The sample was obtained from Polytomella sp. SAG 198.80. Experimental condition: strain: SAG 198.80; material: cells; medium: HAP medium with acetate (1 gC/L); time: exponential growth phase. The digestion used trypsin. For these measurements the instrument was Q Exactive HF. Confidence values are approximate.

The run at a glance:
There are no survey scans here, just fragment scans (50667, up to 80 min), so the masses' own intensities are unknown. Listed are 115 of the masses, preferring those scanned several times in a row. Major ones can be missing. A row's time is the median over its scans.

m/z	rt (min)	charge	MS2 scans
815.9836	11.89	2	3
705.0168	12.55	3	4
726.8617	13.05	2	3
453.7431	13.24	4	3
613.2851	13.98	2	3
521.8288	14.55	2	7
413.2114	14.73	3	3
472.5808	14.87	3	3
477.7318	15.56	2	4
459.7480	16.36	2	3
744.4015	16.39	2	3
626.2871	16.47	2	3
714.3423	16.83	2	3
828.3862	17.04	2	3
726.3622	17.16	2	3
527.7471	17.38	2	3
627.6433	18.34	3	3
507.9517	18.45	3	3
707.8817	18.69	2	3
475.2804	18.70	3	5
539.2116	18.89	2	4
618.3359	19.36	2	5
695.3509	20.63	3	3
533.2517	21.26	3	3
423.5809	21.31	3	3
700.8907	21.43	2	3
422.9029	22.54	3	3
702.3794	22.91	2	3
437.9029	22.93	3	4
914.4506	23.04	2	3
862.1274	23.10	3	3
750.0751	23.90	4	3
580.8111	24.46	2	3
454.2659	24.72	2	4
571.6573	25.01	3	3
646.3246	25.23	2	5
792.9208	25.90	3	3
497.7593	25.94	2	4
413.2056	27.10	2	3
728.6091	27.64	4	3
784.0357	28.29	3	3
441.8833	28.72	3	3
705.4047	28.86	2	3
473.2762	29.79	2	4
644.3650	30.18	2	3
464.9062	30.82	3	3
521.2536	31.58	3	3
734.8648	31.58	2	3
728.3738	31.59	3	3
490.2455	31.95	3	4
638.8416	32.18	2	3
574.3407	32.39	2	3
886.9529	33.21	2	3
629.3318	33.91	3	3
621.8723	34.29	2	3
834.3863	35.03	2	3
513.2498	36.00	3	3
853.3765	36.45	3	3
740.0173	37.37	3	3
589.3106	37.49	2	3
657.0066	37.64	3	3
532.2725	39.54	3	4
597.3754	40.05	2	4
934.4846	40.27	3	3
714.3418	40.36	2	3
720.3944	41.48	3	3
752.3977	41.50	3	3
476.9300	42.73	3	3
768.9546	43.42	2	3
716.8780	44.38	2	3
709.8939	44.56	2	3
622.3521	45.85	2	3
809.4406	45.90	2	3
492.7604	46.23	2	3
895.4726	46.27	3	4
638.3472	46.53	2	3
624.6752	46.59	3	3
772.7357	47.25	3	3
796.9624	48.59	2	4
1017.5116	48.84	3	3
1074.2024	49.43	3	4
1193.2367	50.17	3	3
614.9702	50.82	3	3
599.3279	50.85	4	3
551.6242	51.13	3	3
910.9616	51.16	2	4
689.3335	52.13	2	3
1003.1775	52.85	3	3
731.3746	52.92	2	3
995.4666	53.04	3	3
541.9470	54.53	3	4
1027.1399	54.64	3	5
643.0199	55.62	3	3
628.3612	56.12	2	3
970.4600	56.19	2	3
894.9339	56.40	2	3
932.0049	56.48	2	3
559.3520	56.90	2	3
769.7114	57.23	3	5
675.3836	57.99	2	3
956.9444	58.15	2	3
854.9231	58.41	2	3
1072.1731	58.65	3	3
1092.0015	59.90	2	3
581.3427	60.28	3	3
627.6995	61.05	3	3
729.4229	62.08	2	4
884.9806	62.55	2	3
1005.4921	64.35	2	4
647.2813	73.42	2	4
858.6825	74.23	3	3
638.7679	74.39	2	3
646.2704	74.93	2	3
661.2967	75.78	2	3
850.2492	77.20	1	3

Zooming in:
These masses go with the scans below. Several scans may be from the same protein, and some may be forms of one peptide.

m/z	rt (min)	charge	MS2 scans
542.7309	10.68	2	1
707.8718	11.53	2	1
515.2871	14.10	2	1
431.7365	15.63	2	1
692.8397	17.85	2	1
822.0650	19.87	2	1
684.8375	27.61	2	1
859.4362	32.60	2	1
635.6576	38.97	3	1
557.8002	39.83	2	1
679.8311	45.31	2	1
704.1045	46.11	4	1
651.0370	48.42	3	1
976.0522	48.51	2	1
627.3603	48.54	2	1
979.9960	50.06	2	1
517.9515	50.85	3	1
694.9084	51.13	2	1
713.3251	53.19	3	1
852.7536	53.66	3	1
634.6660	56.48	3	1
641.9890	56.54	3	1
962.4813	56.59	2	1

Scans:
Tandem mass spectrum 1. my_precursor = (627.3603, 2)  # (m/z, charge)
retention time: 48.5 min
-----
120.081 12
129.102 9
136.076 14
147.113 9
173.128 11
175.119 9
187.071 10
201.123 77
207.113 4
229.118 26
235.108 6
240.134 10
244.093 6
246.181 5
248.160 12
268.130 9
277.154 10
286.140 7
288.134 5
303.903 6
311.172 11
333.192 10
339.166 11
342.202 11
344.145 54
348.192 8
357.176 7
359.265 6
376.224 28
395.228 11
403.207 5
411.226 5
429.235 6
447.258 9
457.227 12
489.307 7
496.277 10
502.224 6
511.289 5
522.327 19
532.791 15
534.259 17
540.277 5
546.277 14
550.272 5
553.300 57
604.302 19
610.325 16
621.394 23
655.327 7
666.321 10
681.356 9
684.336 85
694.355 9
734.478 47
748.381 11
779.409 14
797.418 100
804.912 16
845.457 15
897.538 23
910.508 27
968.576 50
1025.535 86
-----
Proposed peptides:
- EGVAYLVYLVK (99%)
From: Uncharacterized protein (PPAR00522_LOCUS12654, A0A7S0YFB7, Polytomella parva)
Interpreted peaks: y1-H2O+ at 129.102; Y immonium at 136.076; y1+ at 147.113; b2+ at 187.071; y2+ at 246.181; b3-H2O+ at 268.130; b3+ at 286.140; b4-H2O+ at 339.166; internal AYL at 348.192; b4+ at 357.176; y3+ at 359.265; internal YLV at 376.224; internal VAYL at 447.258; internal LVYL at 489.307; b5-H2O+ at 502.224; y4+ at 522.327; y5+ at 621.394; y6+ at 734.478; y7+ at 897.538; y8+ at 968.576

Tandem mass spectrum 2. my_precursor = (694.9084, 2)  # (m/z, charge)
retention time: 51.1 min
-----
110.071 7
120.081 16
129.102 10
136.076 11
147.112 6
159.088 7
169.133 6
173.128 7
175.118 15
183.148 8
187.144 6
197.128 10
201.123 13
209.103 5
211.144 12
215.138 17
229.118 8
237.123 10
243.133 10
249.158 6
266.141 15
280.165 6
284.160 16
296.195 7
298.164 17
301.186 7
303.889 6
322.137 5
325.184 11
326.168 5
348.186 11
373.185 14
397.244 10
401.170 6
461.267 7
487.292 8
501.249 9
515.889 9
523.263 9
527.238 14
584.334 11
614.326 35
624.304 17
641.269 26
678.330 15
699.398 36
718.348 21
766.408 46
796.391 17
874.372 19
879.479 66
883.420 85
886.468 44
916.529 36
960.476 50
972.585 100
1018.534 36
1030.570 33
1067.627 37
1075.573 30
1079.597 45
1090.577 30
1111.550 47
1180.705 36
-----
Proposed peptides:
- LPVTVITGFLGSGK (99%)
From: CobW C-terminal domain-containing protein (PPAR00522_LOCUS6472, A0A7S0YDA2, Polytomella parva)
Interpreted peaks: F immonium at 120.081; y1-H2O+ at 129.102; y1+ at 147.112; a2+ at 183.148; b2+ at 211.144; y4+ at 348.186; y5+ at 461.267; y8+ at 766.408; y9+ at 879.479; y11+ at 1079.597

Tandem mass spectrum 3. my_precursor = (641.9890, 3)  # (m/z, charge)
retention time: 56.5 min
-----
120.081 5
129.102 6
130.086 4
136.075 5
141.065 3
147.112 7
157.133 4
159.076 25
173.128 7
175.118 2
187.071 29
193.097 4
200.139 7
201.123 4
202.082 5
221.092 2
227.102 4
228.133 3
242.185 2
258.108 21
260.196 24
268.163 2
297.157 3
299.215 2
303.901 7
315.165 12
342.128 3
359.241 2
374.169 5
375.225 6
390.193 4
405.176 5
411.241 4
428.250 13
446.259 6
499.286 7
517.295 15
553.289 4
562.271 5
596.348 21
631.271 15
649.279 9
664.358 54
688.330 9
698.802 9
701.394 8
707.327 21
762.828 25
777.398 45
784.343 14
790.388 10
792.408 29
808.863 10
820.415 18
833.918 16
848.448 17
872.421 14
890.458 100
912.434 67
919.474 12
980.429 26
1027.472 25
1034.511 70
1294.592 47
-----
Proposed peptides: none found

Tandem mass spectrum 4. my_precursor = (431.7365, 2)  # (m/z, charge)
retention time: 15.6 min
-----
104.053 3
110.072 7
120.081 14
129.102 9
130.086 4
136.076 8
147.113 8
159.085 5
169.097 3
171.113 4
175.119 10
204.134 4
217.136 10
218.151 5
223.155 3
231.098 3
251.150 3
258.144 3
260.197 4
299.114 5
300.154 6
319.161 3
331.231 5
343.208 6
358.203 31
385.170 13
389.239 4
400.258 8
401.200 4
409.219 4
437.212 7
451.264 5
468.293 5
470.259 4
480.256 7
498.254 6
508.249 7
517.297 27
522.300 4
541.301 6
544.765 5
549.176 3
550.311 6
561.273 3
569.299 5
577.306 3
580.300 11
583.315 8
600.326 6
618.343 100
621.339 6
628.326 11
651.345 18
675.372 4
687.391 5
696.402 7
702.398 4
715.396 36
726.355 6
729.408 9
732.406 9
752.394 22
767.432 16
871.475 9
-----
Proposed peptides:
- FPTGELAK (99%)
From: Translocon-associated protein subunit alpha (PPAR00522_LOCUS22051, A0A7S0YXF5, Polytomella parva)
Interpreted peaks: F immonium at 120.081; y1-H2O+ at 129.102; y1-NH3+ at 130.086; y1+ at 147.113; a2+ at 217.136; y2+ at 218.151; internal GEL at 300.154; y3+ at 331.231; y7++ at 358.203; internal PTGE at 385.170; internal TGEL at 401.200; internal PTGEL at 498.254; y5+ at 517.297; y6-H2O+ at 600.326; y6+ at 618.343; y7+ at 715.396

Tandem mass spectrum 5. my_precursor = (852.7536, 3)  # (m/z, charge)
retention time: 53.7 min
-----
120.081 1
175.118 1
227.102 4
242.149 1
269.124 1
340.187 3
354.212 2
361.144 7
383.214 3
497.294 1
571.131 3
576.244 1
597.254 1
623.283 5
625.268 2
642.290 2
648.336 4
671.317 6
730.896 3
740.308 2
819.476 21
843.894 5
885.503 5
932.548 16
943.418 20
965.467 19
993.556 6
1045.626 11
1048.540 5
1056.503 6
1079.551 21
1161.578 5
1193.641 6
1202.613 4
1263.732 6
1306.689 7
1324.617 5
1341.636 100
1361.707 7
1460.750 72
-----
Proposed peptides:
- MDNFLAAIPEIPSTLGSTAEDAHR (60%)
From: Arginine biosynthesis protein (A6XGV4, Polytomella parva), if the peptide is right
Interpreted peaks: F immonium at 120.081; y1+ at 175.118; internal IPE at 340.187; y3+ at 383.214; y13++ at 671.317; y9+ at 943.418; y10+ at 1056.503; y13-NH3+ at 1324.617; y13+ at 1341.636

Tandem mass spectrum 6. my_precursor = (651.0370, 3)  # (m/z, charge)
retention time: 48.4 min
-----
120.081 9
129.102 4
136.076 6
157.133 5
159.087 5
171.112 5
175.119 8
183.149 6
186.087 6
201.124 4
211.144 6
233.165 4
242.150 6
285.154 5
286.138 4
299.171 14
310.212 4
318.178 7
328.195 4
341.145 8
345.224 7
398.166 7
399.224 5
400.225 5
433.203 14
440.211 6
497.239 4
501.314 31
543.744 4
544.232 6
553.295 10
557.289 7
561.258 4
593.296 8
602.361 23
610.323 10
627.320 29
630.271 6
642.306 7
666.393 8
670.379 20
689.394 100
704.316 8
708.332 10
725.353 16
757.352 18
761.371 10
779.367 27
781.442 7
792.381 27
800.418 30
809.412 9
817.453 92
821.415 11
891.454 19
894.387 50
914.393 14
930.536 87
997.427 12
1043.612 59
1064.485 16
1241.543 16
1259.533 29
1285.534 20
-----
Proposed peptides:
- ALNLGPDQVLLQSTGVIGR (99%)
From: Arginine biosynthesis protein (A6XGV4, Polytomella parva)
Interpreted peaks: a2+ at 157.133; internal LG at 171.112; y1+ at 175.119; internal LQ at 242.150; internal NLG at 285.154; b3+ at 299.171; y3-NH3+ at 328.195; internal PDQ at 341.145; y3+ at 345.224; internal GPDQ at 398.166; y8-H2O++ at 400.225; internal PDQV at 440.211; y5+ at 501.314; internal PDQVL at 553.295; y6+ at 602.361; y7+ at 689.394; b8-NH3+ at 792.381; y8-NH3+ at 800.418; b8+ at 809.412; y8+ at 817.453; b9-NH3+ at 891.454; y9+ at 930.536; y10+ at 1043.612

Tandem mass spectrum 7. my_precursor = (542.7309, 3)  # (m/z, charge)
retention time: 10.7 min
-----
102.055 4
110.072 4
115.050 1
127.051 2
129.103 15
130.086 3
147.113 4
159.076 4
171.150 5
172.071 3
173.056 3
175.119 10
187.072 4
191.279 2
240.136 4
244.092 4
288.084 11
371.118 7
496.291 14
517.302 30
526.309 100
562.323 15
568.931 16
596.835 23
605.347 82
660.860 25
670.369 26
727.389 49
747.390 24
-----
Proposed peptides: none found

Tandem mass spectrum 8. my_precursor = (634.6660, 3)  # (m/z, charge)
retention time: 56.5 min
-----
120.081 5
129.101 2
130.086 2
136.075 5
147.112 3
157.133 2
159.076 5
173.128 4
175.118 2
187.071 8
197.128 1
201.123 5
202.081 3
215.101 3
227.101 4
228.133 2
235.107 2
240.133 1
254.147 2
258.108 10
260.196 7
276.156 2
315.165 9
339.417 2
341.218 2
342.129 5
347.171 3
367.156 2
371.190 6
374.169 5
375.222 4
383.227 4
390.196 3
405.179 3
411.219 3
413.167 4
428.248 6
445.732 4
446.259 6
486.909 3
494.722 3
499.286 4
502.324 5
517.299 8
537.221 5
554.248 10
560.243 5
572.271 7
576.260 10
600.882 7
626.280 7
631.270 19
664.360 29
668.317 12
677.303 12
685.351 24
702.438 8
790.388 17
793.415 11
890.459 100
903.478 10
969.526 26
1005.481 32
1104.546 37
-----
Proposed peptides:
- DAALSNLLVDPEFAADLK (99%)
From: phosphogluconate dehydrogenase (NADP(+)-dependent, decarboxylating) (PPAR00522_LOCUS3815, A0A6U0UI60, Polytomella parva)
Interpreted peaks: F immonium at 120.081; y1-H2O+ at 129.101; y1-NH3+ at 130.086; y1+ at 147.112; a2+ at 159.076; internal LS-CO at 173.128; b2+ at 187.071; internal LS at 201.123; internal SN at 202.081; internal VD at 215.101; internal PE at 227.101; internal NL at 228.133; b3+ at 258.108; y2+ at 260.196; internal LSN at 315.165; internal NLL at 341.218; internal DPE at 342.129; b4+ at 371.190; internal PEF at 374.169; y3+ at 375.222; internal FAAD at 405.179; y4-H2O+ at 428.248; y8++ at 445.732; y4+ at 446.259; y5-H2O+ at 499.286; y5+ at 517.299; b6-H2O+ at 554.248; b6+ at 572.271; internal PEFAAD at 631.270; y6+ at 664.360; b7-NH3+ at 668.317; b7+ at 685.351; y7+ at 793.415; y8+ at 890.459; y9+ at 1005.481; y10+ at 1104.546

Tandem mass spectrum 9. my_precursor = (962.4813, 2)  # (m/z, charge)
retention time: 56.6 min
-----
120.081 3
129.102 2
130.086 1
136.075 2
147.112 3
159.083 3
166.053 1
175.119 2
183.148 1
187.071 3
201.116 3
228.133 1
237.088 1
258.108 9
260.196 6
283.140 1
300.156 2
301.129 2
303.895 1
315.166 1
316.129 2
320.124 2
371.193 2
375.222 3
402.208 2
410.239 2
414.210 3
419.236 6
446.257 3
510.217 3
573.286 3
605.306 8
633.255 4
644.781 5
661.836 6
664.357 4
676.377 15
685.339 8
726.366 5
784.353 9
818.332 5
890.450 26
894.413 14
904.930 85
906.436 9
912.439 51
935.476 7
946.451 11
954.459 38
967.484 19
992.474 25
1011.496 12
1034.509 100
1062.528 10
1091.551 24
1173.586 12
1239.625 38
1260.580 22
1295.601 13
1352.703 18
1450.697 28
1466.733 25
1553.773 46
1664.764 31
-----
Relative to scan 8, the neutral mass is about 21.97 Da heavier. Recurring here: scan 8's b4+, b7+, y1+, y2+, y3+, y4+, y6+ and y8+.
Proposed peptides:
- DAALSNLLVDPEFAADLK with a sodium ion in place of a proton (+21.982 Da); the site is not settled (90%)
From: phosphogluconate dehydrogenase (NADP(+)-dependent, decarboxylating) (PPAR00522_LOCUS3815, A0A6U0UI60, Polytomella parva)
Interpreted peaks: F immonium at 120.081; y1-H2O+ at 129.102; y1-NH3+ at 130.086; y1+ at 147.112; b2+ at 187.071; internal NL at 228.133; b3+ at 258.108; y2+ at 260.196; internal ADL at 300.156; internal LSN at 315.166; b4+ at 371.193; y3+ at 375.222; y4+ at 446.257; y6+ at 664.357; b7+ at 685.339; y8+ at 890.450; b10+ at 1034.509; y11+ at 1239.625; y12+ at 1352.703; y13+ at 1466.733; y14+ at 1553.773; b16+ at 1664.764

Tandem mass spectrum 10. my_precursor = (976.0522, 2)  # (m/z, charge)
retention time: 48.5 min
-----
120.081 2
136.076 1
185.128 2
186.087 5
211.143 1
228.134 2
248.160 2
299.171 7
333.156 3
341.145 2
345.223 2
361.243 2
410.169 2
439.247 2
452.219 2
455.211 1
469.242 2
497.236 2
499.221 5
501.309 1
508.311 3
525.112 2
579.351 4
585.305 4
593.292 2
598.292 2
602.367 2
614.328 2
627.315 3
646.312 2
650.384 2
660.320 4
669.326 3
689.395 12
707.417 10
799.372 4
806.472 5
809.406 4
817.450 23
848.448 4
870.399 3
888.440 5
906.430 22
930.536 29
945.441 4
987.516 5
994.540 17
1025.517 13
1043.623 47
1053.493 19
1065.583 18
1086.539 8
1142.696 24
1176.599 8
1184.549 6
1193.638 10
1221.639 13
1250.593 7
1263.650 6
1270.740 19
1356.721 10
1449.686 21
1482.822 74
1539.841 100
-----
Same neutral mass as scan 6, in a different charge state and at about the same time. The peaks in common include scan 6's b8+, y3+, y5+, y6+, y7+, y8+, y9+ and y10+.
Proposed peptides:
- ALNLGPDQVLLQSTGVIGR (99%)
From: Arginine biosynthesis protein (A6XGV4, Polytomella parva)
Interpreted peaks: b2+ at 185.128; internal LN at 228.134; b3+ at 299.171; internal PDQ at 341.145; y3+ at 345.223; y5+ at 501.309; y6+ at 602.367; y7+ at 689.395; b8+ at 809.406; y8+ at 817.450; y9+ at 930.536; y10+ at 1043.623; y11+ at 1142.696; y12+ at 1270.740; y14+ at 1482.822; y15+ at 1539.841

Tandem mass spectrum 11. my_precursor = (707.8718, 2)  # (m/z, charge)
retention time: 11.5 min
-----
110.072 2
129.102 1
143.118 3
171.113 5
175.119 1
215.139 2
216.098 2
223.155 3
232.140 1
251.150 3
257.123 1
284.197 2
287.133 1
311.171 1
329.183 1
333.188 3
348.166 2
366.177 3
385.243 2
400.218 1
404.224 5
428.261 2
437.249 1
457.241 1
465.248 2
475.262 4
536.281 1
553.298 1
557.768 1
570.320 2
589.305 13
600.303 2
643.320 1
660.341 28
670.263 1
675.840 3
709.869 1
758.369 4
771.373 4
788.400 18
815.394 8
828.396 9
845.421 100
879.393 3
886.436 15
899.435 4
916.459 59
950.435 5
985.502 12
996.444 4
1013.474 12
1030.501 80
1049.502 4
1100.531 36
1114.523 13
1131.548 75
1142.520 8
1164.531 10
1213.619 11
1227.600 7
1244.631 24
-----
Proposed peptides:
- AVLTNAGQANAATGR (99%)
From: Arginine biosynthesis protein (A6XGV4, Polytomella parva)
Interpreted peaks: a2+ at 143.118; b2+ at 171.113; y1+ at 175.119; internal LT at 215.139; internal TN at 216.098; y2+ at 232.140; internal AGQ at 257.123; b3+ at 284.197; internal TNA at 287.133; internal LTN-H2O at 311.171; internal LTN at 329.183; y3+ at 333.188; b4+ at 385.243; internal LTNA at 400.218; y4+ at 404.224; y5+ at 475.262; b6-NH3+ at 553.298; y12-NH3++ at 557.768; b6+ at 570.320; y6+ at 589.305; y7-NH3+ at 643.320; y7+ at 660.341; y8-NH3+ at 771.373; y8+ at 788.400; y9-NH3+ at 828.396; y9+ at 845.421; y10-NH3+ at 899.435; y10+ at 916.459; y11-NH3+ at 1013.474; y11+ at 1030.501; y12-NH3+ at 1114.523; y12+ at 1131.548; y13-NH3+ at 1227.600; y13+ at 1244.631

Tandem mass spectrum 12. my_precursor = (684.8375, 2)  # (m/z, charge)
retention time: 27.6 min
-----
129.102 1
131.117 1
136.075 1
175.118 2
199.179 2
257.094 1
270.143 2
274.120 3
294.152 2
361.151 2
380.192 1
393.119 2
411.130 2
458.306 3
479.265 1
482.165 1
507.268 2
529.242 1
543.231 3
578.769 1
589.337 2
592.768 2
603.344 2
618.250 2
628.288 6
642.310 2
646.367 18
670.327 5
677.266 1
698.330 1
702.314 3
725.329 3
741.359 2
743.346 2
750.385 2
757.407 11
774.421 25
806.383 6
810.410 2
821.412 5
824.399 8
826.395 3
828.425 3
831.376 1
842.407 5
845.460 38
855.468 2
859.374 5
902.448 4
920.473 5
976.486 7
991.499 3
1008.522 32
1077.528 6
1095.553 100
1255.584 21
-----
Proposed peptides:
- IC[Carbamidomethyl]SYAQGMGIIR (99%)
From: phosphogluconate dehydrogenase (NADP(+)-dependent, decarboxylating) (PPAR00522_LOCUS3815, A0A6U0UI60, Polytomella parva)
Interpreted peaks: Y immonium at 136.075; y1+ at 175.118; b2+ at 274.120; b3+ at 361.151; internal C[Carbamidomethyl]SY-H2O at 393.119; internal C[Carbamidomethyl]SY at 411.130; y4+ at 458.306; internal C[Carbamidomethyl]SYA at 482.165; y6+ at 646.367; y7+ at 774.421; y8+ at 845.460; y9-NH3+ at 991.499; y9+ at 1008.522; y10+ at 1095.553; y11+ at 1255.584

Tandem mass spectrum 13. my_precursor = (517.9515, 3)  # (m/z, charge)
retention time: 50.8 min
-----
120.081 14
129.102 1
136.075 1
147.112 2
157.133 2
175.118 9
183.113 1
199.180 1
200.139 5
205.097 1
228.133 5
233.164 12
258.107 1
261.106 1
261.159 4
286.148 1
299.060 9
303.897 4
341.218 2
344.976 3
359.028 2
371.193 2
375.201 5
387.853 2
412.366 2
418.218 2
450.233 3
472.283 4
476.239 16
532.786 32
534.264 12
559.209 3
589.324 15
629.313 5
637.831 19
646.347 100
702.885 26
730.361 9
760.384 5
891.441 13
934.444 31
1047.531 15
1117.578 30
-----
Proposed peptides:
- FLNLLGFGRPFDR (99%)
From: Holocytochrome c-type synthase (PPAR00522_LOCUS6153, A0A7S0YD04, Polytomella parva)
Interpreted peaks: F immonium at 120.081; y1+ at 175.118; internal LN-CO at 200.139; internal GF at 205.097; internal LN at 228.133; a2+ at 233.164; b2+ at 261.159; internal LNL at 341.218; b3+ at 375.201; internal GFGR at 418.218; y8++ at 476.239; y9++ at 532.786; y4+ at 534.264; y10++ at 589.324; y11-NH3++ at 637.831; y11++ at 646.347; y12++ at 702.885; y6-NH3+ at 730.361; y8-NH3+ at 934.444; y9-NH3+ at 1047.531

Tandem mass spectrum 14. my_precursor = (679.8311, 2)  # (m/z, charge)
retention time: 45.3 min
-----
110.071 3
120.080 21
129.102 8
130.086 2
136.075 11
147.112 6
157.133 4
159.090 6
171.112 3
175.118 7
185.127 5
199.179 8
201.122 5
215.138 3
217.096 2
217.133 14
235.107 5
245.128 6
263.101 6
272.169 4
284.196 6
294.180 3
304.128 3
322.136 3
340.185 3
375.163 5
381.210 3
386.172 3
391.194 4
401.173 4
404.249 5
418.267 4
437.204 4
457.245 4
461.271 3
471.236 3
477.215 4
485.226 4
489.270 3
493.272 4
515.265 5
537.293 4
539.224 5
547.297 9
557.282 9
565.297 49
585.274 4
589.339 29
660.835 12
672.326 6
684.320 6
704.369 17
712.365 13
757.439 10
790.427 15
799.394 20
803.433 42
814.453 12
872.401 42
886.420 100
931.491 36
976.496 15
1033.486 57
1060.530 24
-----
Proposed peptides:
- LDPFSSFPSSFK (99%)
From: Uncharacterized protein (PPAR00522_LOCUS12654, A0A7S0YFB7, Polytomella parva)
Interpreted peaks: F immonium at 120.080; y1-H2O+ at 129.102; y1-NH3+ at 130.086; y1+ at 147.112; a2+ at 201.122; y2+ at 294.180; internal FSS-H2O at 304.128; internal FSS at 322.136; y3+ at 381.210; y7-H2O++ at 391.194; y5+ at 565.297; y6+ at 712.365; y7+ at 799.394; y8+ at 886.420; y9+ at 1033.486

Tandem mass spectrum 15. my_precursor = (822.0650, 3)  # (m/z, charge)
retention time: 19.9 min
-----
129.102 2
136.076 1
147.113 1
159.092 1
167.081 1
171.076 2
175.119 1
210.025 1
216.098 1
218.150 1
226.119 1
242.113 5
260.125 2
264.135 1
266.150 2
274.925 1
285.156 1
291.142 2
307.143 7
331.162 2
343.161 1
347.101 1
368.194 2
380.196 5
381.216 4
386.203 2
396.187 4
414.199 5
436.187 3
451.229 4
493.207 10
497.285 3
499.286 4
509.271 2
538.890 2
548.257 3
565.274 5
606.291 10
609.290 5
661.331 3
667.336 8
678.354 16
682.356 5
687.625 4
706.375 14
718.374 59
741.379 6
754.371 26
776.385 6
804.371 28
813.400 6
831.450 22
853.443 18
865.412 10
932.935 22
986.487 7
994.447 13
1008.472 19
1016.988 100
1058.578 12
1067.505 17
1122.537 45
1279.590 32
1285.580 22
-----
Proposed peptides:
- STAATPAPVRNDDEWVSGTQYAK (99%)
From: Translocon-associated protein subunit alpha (PPAR00522_LOCUS22051, A0A7S0YXF5, Polytomella parva)
Interpreted peaks: y1-H2O+ at 129.102; Y immonium at 136.076; y1+ at 147.113; W immonium at 159.092; b2-H2O+ at 171.076; y2+ at 218.150; b3-H2O+ at 242.113; b3+ at 260.125; internal PAP at 266.150; b4+ at 331.162; y3+ at 381.216; b5-H2O+ at 414.199; y4+ at 509.271; y6+ at 667.336; y7+ at 754.371; y8+ at 853.443; y16++ at 932.935; y18-NH3++ at 1008.472; y18++ at 1016.988; y19++ at 1067.505; b13-NH3+ at 1279.590

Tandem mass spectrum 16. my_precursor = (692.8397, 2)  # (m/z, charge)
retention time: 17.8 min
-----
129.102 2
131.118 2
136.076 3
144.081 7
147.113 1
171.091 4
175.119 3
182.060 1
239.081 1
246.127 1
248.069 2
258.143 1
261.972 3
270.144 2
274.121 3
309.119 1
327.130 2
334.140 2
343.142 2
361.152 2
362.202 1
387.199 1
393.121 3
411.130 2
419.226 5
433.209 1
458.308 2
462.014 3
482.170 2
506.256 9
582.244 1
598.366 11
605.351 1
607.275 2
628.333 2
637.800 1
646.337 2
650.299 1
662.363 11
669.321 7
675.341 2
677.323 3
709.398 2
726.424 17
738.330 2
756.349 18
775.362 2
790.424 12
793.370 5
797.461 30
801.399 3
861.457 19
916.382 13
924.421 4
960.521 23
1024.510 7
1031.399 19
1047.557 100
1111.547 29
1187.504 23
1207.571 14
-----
Compared with scan 12, this peptide measures about 16.00 Da heavier. The peaks in common include that scan's b2+, b3+, y1+ and y4+. Moved by the same mass: scan 12's y6+ to 662.363, y7+ to 790.424, y8+ to 861.457, y9+ to 1024.510, y10+ to 1111.547.
Proposed peptides:
- IC[Carbamidomethyl]SYAQGM[Oxidation]GIIR (99%)
From: phosphogluconate dehydrogenase (NADP(+)-dependent, decarboxylating) (PPAR00522_LOCUS3815, A0A6U0UI60, Polytomella parva)
Interpreted peaks: Y immonium at 136.076; y1+ at 175.119; a2+ at 246.127; b2+ at 274.121; b3-H2O+ at 343.142; b3+ at 361.152; y7-NH3++ at 387.199; internal C[Carbamidomethyl]SY-H2O at 393.121; internal C[Carbamidomethyl]SY at 411.130; y4+ at 458.308; internal C[Carbamidomethyl]SYA at 482.170; y6-CH4SO+ at 598.366; y5+ at 605.351; y6+ at 662.363; y7-CH4SO+ at 726.424; y7+ at 790.424; y8-CH4SO+ at 797.461; y8+ at 861.457; y9-CH4SO+ at 960.521; y9+ at 1024.510; y10-CH4SO+ at 1047.557; y10+ at 1111.547

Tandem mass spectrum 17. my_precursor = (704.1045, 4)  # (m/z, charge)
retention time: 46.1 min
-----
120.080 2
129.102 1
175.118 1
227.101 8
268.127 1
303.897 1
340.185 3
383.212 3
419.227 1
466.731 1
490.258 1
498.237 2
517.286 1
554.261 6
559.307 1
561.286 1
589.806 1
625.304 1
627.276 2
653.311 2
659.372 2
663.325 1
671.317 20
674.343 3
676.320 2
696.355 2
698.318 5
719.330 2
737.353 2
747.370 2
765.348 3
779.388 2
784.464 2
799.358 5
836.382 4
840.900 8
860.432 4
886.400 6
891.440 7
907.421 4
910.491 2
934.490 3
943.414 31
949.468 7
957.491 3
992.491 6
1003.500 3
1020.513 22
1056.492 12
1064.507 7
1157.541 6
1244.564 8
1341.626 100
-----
Proposed peptides:
- LKM[Oxidation]DNFLAAIPEIPSTLGSTAEDAHR (99%)
From: Arginine biosynthesis protein (A6XGV4, Polytomella parva)
Interpreted peaks: F immonium at 120.080; y1+ at 175.118; internal PE at 227.101; internal IPE at 340.185; y3+ at 383.212; b8-NH3++ at 466.731; y4+ at 498.237; y5+ at 627.276; y13++ at 671.317; y6+ at 698.318; y14-NH3++ at 719.330; a6+ at 737.353; b6+ at 765.348; y7+ at 799.358; y16++ at 840.900; b7-H2O+ at 860.432; y8+ at 886.400; y9+ at 943.414; b8+ at 949.468; b9-NH3+ at 1003.500; b9+ at 1020.513; y10+ at 1056.492; y11+ at 1157.541; y12+ at 1244.564; y13+ at 1341.626

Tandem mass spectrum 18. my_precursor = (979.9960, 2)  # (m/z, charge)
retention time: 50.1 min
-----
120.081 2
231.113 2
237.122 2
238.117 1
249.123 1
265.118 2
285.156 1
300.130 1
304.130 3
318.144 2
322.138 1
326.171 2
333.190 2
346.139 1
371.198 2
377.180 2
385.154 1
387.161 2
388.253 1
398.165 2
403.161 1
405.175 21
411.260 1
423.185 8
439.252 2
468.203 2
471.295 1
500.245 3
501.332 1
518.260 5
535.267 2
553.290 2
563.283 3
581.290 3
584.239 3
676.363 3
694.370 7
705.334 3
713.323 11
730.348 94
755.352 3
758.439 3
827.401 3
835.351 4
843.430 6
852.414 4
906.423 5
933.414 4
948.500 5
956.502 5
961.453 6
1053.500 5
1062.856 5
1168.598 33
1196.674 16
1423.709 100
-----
Proposed peptides:
- SSFTIPSAPDLIPNGEWK (90%)
From: Arginine biosynthesis protein (A6XGV4, Polytomella parva)
Interpreted peaks: F immonium at 120.081; internal FT-H2O at 231.113; internal FT at 249.123; b3-H2O+ at 304.130; b3+ at 322.138; internal PDL at 326.171; y2+ at 333.190; internal PNGE at 398.165; b4-H2O+ at 405.175; b4+ at 423.185; internal PDLI at 439.252; internal PSAPD at 468.203; b5-H2O+ at 518.260; internal PSAPDL at 581.290; internal PNGEW at 584.239; y6-NH3+ at 713.323; y6+ at 730.348; y7+ at 843.430; y10+ at 1168.598; y13+ at 1423.709

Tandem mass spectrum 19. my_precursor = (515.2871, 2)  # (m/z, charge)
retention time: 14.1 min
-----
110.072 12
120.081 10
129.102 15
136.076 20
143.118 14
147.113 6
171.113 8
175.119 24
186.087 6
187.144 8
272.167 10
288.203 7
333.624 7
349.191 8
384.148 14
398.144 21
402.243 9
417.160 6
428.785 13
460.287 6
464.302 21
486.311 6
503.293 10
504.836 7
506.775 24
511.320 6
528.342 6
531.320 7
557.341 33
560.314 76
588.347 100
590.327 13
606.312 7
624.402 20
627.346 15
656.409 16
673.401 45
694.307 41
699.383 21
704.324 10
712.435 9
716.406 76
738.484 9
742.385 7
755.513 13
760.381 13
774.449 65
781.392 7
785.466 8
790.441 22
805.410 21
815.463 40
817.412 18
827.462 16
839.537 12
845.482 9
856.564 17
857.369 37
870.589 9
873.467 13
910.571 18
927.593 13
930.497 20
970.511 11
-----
Proposed peptides:
- VDVQGAATLR (99%)
From: guanylate kinase (PPAR00522_LOCUS15055, A0A7S0V5G3, Polytomella parva)
Interpreted peaks: y1+ at 175.119; y2+ at 288.203; y4+ at 460.287; parent-NH3++ at 506.775; y5+ at 531.320; y6+ at 588.347; y7-NH3+ at 699.383; y7+ at 716.406; y8+ at 815.463; y9+ at 930.497

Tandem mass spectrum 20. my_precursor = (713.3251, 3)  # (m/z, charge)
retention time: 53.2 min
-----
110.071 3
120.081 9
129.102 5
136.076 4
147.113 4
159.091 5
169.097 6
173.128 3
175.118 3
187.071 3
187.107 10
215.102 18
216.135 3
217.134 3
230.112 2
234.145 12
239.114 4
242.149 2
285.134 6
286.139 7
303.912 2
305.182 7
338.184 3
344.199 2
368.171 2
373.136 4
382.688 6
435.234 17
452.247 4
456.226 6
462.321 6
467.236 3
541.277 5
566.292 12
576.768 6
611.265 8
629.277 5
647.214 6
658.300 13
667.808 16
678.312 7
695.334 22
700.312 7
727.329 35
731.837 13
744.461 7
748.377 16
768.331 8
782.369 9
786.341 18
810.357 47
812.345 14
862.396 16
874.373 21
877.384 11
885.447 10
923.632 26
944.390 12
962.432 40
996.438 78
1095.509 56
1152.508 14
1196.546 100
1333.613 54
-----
Proposed peptides:
- VDAEGWFHTVWDENFASK (99%)
From: phosphogluconate dehydrogenase (NADP(+)-dependent, decarboxylating) (PPAR00522_LOCUS3815, A0A6U0UI60, Polytomella parva)
Interpreted peaks: H immonium at 110.071; F immonium at 120.081; y1-H2O+ at 129.102; y1+ at 147.113; W immonium at 159.091; internal DA at 187.071; a2+ at 187.107; b2+ at 215.102; y2-H2O+ at 216.135; y2+ at 234.145; internal HT at 239.114; internal FH at 285.134; b3+ at 286.139; y3+ at 305.182; internal HTV at 338.184; internal DAEG at 373.136; y4+ at 452.247; y5+ at 566.292; y11-H2O++ at 658.300; y6-NH3+ at 678.312; y6+ at 695.334; y12-H2O++ at 731.837; y7+ at 810.357; y14++ at 862.396; b16-NH3++ at 944.390; y16++ at 962.432; y8+ at 996.438; y9+ at 1095.509; y10+ at 1196.546; y11+ at 1333.613

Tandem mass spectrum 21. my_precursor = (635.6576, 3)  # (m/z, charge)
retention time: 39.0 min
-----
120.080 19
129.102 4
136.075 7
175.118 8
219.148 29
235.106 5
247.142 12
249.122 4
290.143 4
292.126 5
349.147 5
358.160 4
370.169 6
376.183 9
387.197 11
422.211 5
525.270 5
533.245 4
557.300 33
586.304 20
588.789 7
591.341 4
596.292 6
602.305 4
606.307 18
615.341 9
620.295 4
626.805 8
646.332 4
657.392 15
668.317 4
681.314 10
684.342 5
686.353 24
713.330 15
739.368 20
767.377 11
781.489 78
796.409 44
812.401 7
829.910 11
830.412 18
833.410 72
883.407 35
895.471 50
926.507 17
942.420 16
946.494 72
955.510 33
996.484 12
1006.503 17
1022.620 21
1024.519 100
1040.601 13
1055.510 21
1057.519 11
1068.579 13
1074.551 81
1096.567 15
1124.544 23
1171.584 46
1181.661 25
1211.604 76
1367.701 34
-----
Proposed peptides:
- FVYQGVHQIFEGLPDR (99%)
From: CobW C-terminal domain-containing protein (PPAR00522_LOCUS6472, A0A7S0YDA2, Polytomella parva)
Interpreted peaks: F immonium at 120.080; Y immonium at 136.075; y1+ at 175.118; a2+ at 219.148; b2+ at 247.142; y2+ at 290.143; internal YQ at 292.126; internal YQG at 349.147; y3-NH3+ at 370.169; y3+ at 387.197; internal QGVH at 422.211; y5+ at 557.300; y10++ at 606.307; y14++ at 829.910; y14++ M+1 at 830.412; y7+ at 833.410; y8+ at 946.494; y9-NH3+ at 1057.519; y9+ at 1074.551; y10+ at 1211.604; y12+ at 1367.701

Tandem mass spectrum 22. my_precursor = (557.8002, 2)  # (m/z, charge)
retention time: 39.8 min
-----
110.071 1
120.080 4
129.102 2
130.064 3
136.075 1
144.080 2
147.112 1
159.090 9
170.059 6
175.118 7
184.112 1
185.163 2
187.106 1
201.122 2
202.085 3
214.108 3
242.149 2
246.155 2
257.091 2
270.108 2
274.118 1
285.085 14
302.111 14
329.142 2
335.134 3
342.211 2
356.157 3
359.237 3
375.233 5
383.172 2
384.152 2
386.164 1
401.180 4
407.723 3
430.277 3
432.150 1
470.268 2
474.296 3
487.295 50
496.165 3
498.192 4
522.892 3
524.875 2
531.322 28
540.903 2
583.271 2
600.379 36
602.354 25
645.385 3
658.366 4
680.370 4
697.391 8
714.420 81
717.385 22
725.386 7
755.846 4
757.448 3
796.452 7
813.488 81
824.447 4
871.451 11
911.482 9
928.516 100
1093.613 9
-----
Proposed peptides:
- WDVNLGALAR (99%)
From: phosphogluconate dehydrogenase (NADP(+)-dependent, decarboxylating) (PPAR00522_LOCUS3815, A0A6U0UI60, Polytomella parva)
Interpreted peaks: W immonium at 159.090; y1+ at 175.118; internal LGA at 242.149; y2+ at 246.155; a2+ at 274.118; b2+ at 302.111; internal DVN at 329.142; y3-NH3+ at 342.211; y3+ at 359.237; b3-H2O+ at 383.172; b3+ at 401.180; y4+ at 430.277; y5-NH3+ at 470.268; y5+ at 487.295; b4-NH3+ at 498.192; y6+ at 600.379; y7-NH3+ at 697.391; y7+ at 714.420; y8+ at 813.488; y9-NH3+ at 911.482; y9+ at 928.516

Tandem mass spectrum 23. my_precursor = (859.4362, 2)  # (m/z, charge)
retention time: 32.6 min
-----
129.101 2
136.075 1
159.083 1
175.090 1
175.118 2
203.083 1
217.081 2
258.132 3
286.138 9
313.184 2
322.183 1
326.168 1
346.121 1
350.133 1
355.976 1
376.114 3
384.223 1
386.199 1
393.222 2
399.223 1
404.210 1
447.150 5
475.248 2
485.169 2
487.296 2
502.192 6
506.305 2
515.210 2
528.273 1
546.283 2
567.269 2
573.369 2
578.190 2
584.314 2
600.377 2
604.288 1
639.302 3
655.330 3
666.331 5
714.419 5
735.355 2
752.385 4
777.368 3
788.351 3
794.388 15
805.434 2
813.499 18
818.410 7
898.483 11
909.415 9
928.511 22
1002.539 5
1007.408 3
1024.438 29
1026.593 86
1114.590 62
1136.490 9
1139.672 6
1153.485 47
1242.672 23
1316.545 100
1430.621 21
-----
Proposed peptides:
- SEEQKWDVNLGALAR as its M+2 isotope (99%)
From: phosphogluconate dehydrogenase (NADP(+)-dependent, decarboxylating) (PPAR00522_LOCUS3815, A0A6U0UI60, Polytomella parva)
Interpreted peaks: y1+ at 175.118; b2+ at 217.081; internal GALA at 313.184; b3+ at 346.121; internal VNLG at 384.223; internal EQK at 386.199; y5+ at 487.296; y6+ at 600.377; y7+ at 714.419; b6+ at 788.351; y9+ at 928.511; y10+ at 1114.590; y11+ at 1242.672

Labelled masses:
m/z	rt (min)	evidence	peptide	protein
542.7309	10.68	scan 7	unlabelled	-
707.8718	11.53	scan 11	AVLTNAGQANAATGR	Arginine biosynthesis protein (A6XGV4)
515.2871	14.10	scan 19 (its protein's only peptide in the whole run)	VDVQGAATLR	guanylate kinase (A0A7S0V5G3) (rests on one peptide)
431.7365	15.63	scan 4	FPTGELAK	Translocon-associated protein subunit alpha (A0A7S0YXF5)
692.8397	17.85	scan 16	IC[Carbamidomethyl]SYAQGM[Oxidation]GIIR	phosphogluconate dehydrogenase (NADP(+)-dependent, decarboxylating) (A0A6U0UI60)
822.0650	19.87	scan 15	STAATPAPVRNDDEWVSGTQYAK	Translocon-associated protein subunit alpha (A0A7S0YXF5)
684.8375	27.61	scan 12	IC[Carbamidomethyl]SYAQGMGIIR	phosphogluconate dehydrogenase (NADP(+)-dependent, decarboxylating) (A0A6U0UI60)
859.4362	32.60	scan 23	SEEQKWDVNLGALAR as its M+2 isotope	phosphogluconate dehydrogenase (NADP(+)-dependent, decarboxylating) (A0A6U0UI60)
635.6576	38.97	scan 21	FVYQGVHQIFEGLPDR	CobW C-terminal domain-containing protein (A0A7S0YDA2)
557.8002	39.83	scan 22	WDVNLGALAR	phosphogluconate dehydrogenase (NADP(+)-dependent, decarboxylating) (A0A6U0UI60)
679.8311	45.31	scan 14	LDPFSSFPSSFK	Uncharacterized protein (A0A7S0YFB7)
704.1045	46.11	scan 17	LKM[Oxidation]DNFLAAIPEIPSTLGSTAEDAHR	Arginine biosynthesis protein (A6XGV4)
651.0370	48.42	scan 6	ALNLGPDQVLLQSTGVIGR	Arginine biosynthesis protein (A6XGV4)
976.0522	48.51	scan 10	ALNLGPDQVLLQSTGVIGR	Arginine biosynthesis protein (A6XGV4)
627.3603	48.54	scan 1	EGVAYLVYLVK	Uncharacterized protein (A0A7S0YFB7)
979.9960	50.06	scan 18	SSFTIPSAPDLIPNGEWK	Arginine biosynthesis protein (A6XGV4)
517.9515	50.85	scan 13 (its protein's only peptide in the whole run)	FLNLLGFGRPFDR	Holocytochrome c-type synthase (A0A7S0YD04) (rests on one peptide)
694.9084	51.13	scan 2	LPVTVITGFLGSGK	CobW C-terminal domain-containing protein (A0A7S0YDA2)
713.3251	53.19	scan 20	VDAEGWFHTVWDENFASK	phosphogluconate dehydrogenase (NADP(+)-dependent, decarboxylating) (A0A6U0UI60)
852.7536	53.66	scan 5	MDNFLAAIPEIPSTLGSTAEDAHR (uncertain)	Arginine biosynthesis protein (A6XGV4), if the peptide is right
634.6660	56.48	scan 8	DAALSNLLVDPEFAADLK	phosphogluconate dehydrogenase (NADP(+)-dependent, decarboxylating) (A0A6U0UI60)
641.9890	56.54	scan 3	unlabelled	-
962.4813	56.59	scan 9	DAALSNLLVDPEFAADLK + a sodium ion in place of a proton (+21.982 Da) (site open)	phosphogluconate dehydrogenase (NADP(+)-dependent, decarboxylating) (A0A6U0UI60)

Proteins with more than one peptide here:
- Scans 1 and 14: 2 peptides of Uncharacterized protein (PPAR00522_LOCUS12654, A0A7S0YFB7, Polytomella parva). These scans cover residues 1-11 and 154-165 of its 456 residues.
- Scans 2 and 21: 2 peptides of CobW C-terminal domain-containing protein (PPAR00522_LOCUS6472, A0A7S0YDA2, Polytomella parva). These scans cover residues 62-75 and 420-435 of its 484 residues.
- Scans 4 and 15: 2 peptides of Translocon-associated protein subunit alpha (PPAR00522_LOCUS22051, A0A7S0YXF5, Polytomella parva). These scans cover residues 50-57 and 201-223 of its 238 residues.
- Scans 6, 10, 11, 17 and 18: 4 peptides of Arginine biosynthesis protein (A6XGV4, Polytomella parva). These scans cover residues 27-44, 114-128, 144-162 and 164-189 of its 200 residues. Scan 5 may belong here too.
- Scans 8, 9, 12, 16, 20, 22 and 23: 5 peptides of phosphogluconate dehydrogenase (NADP(+)-dependent, decarboxylating) (PPAR00522_LOCUS3815, A0A6U0UI60, Polytomella parva). These scans cover residues 36-47, 50-64, 87-104 and 162-179 of its 189 residues.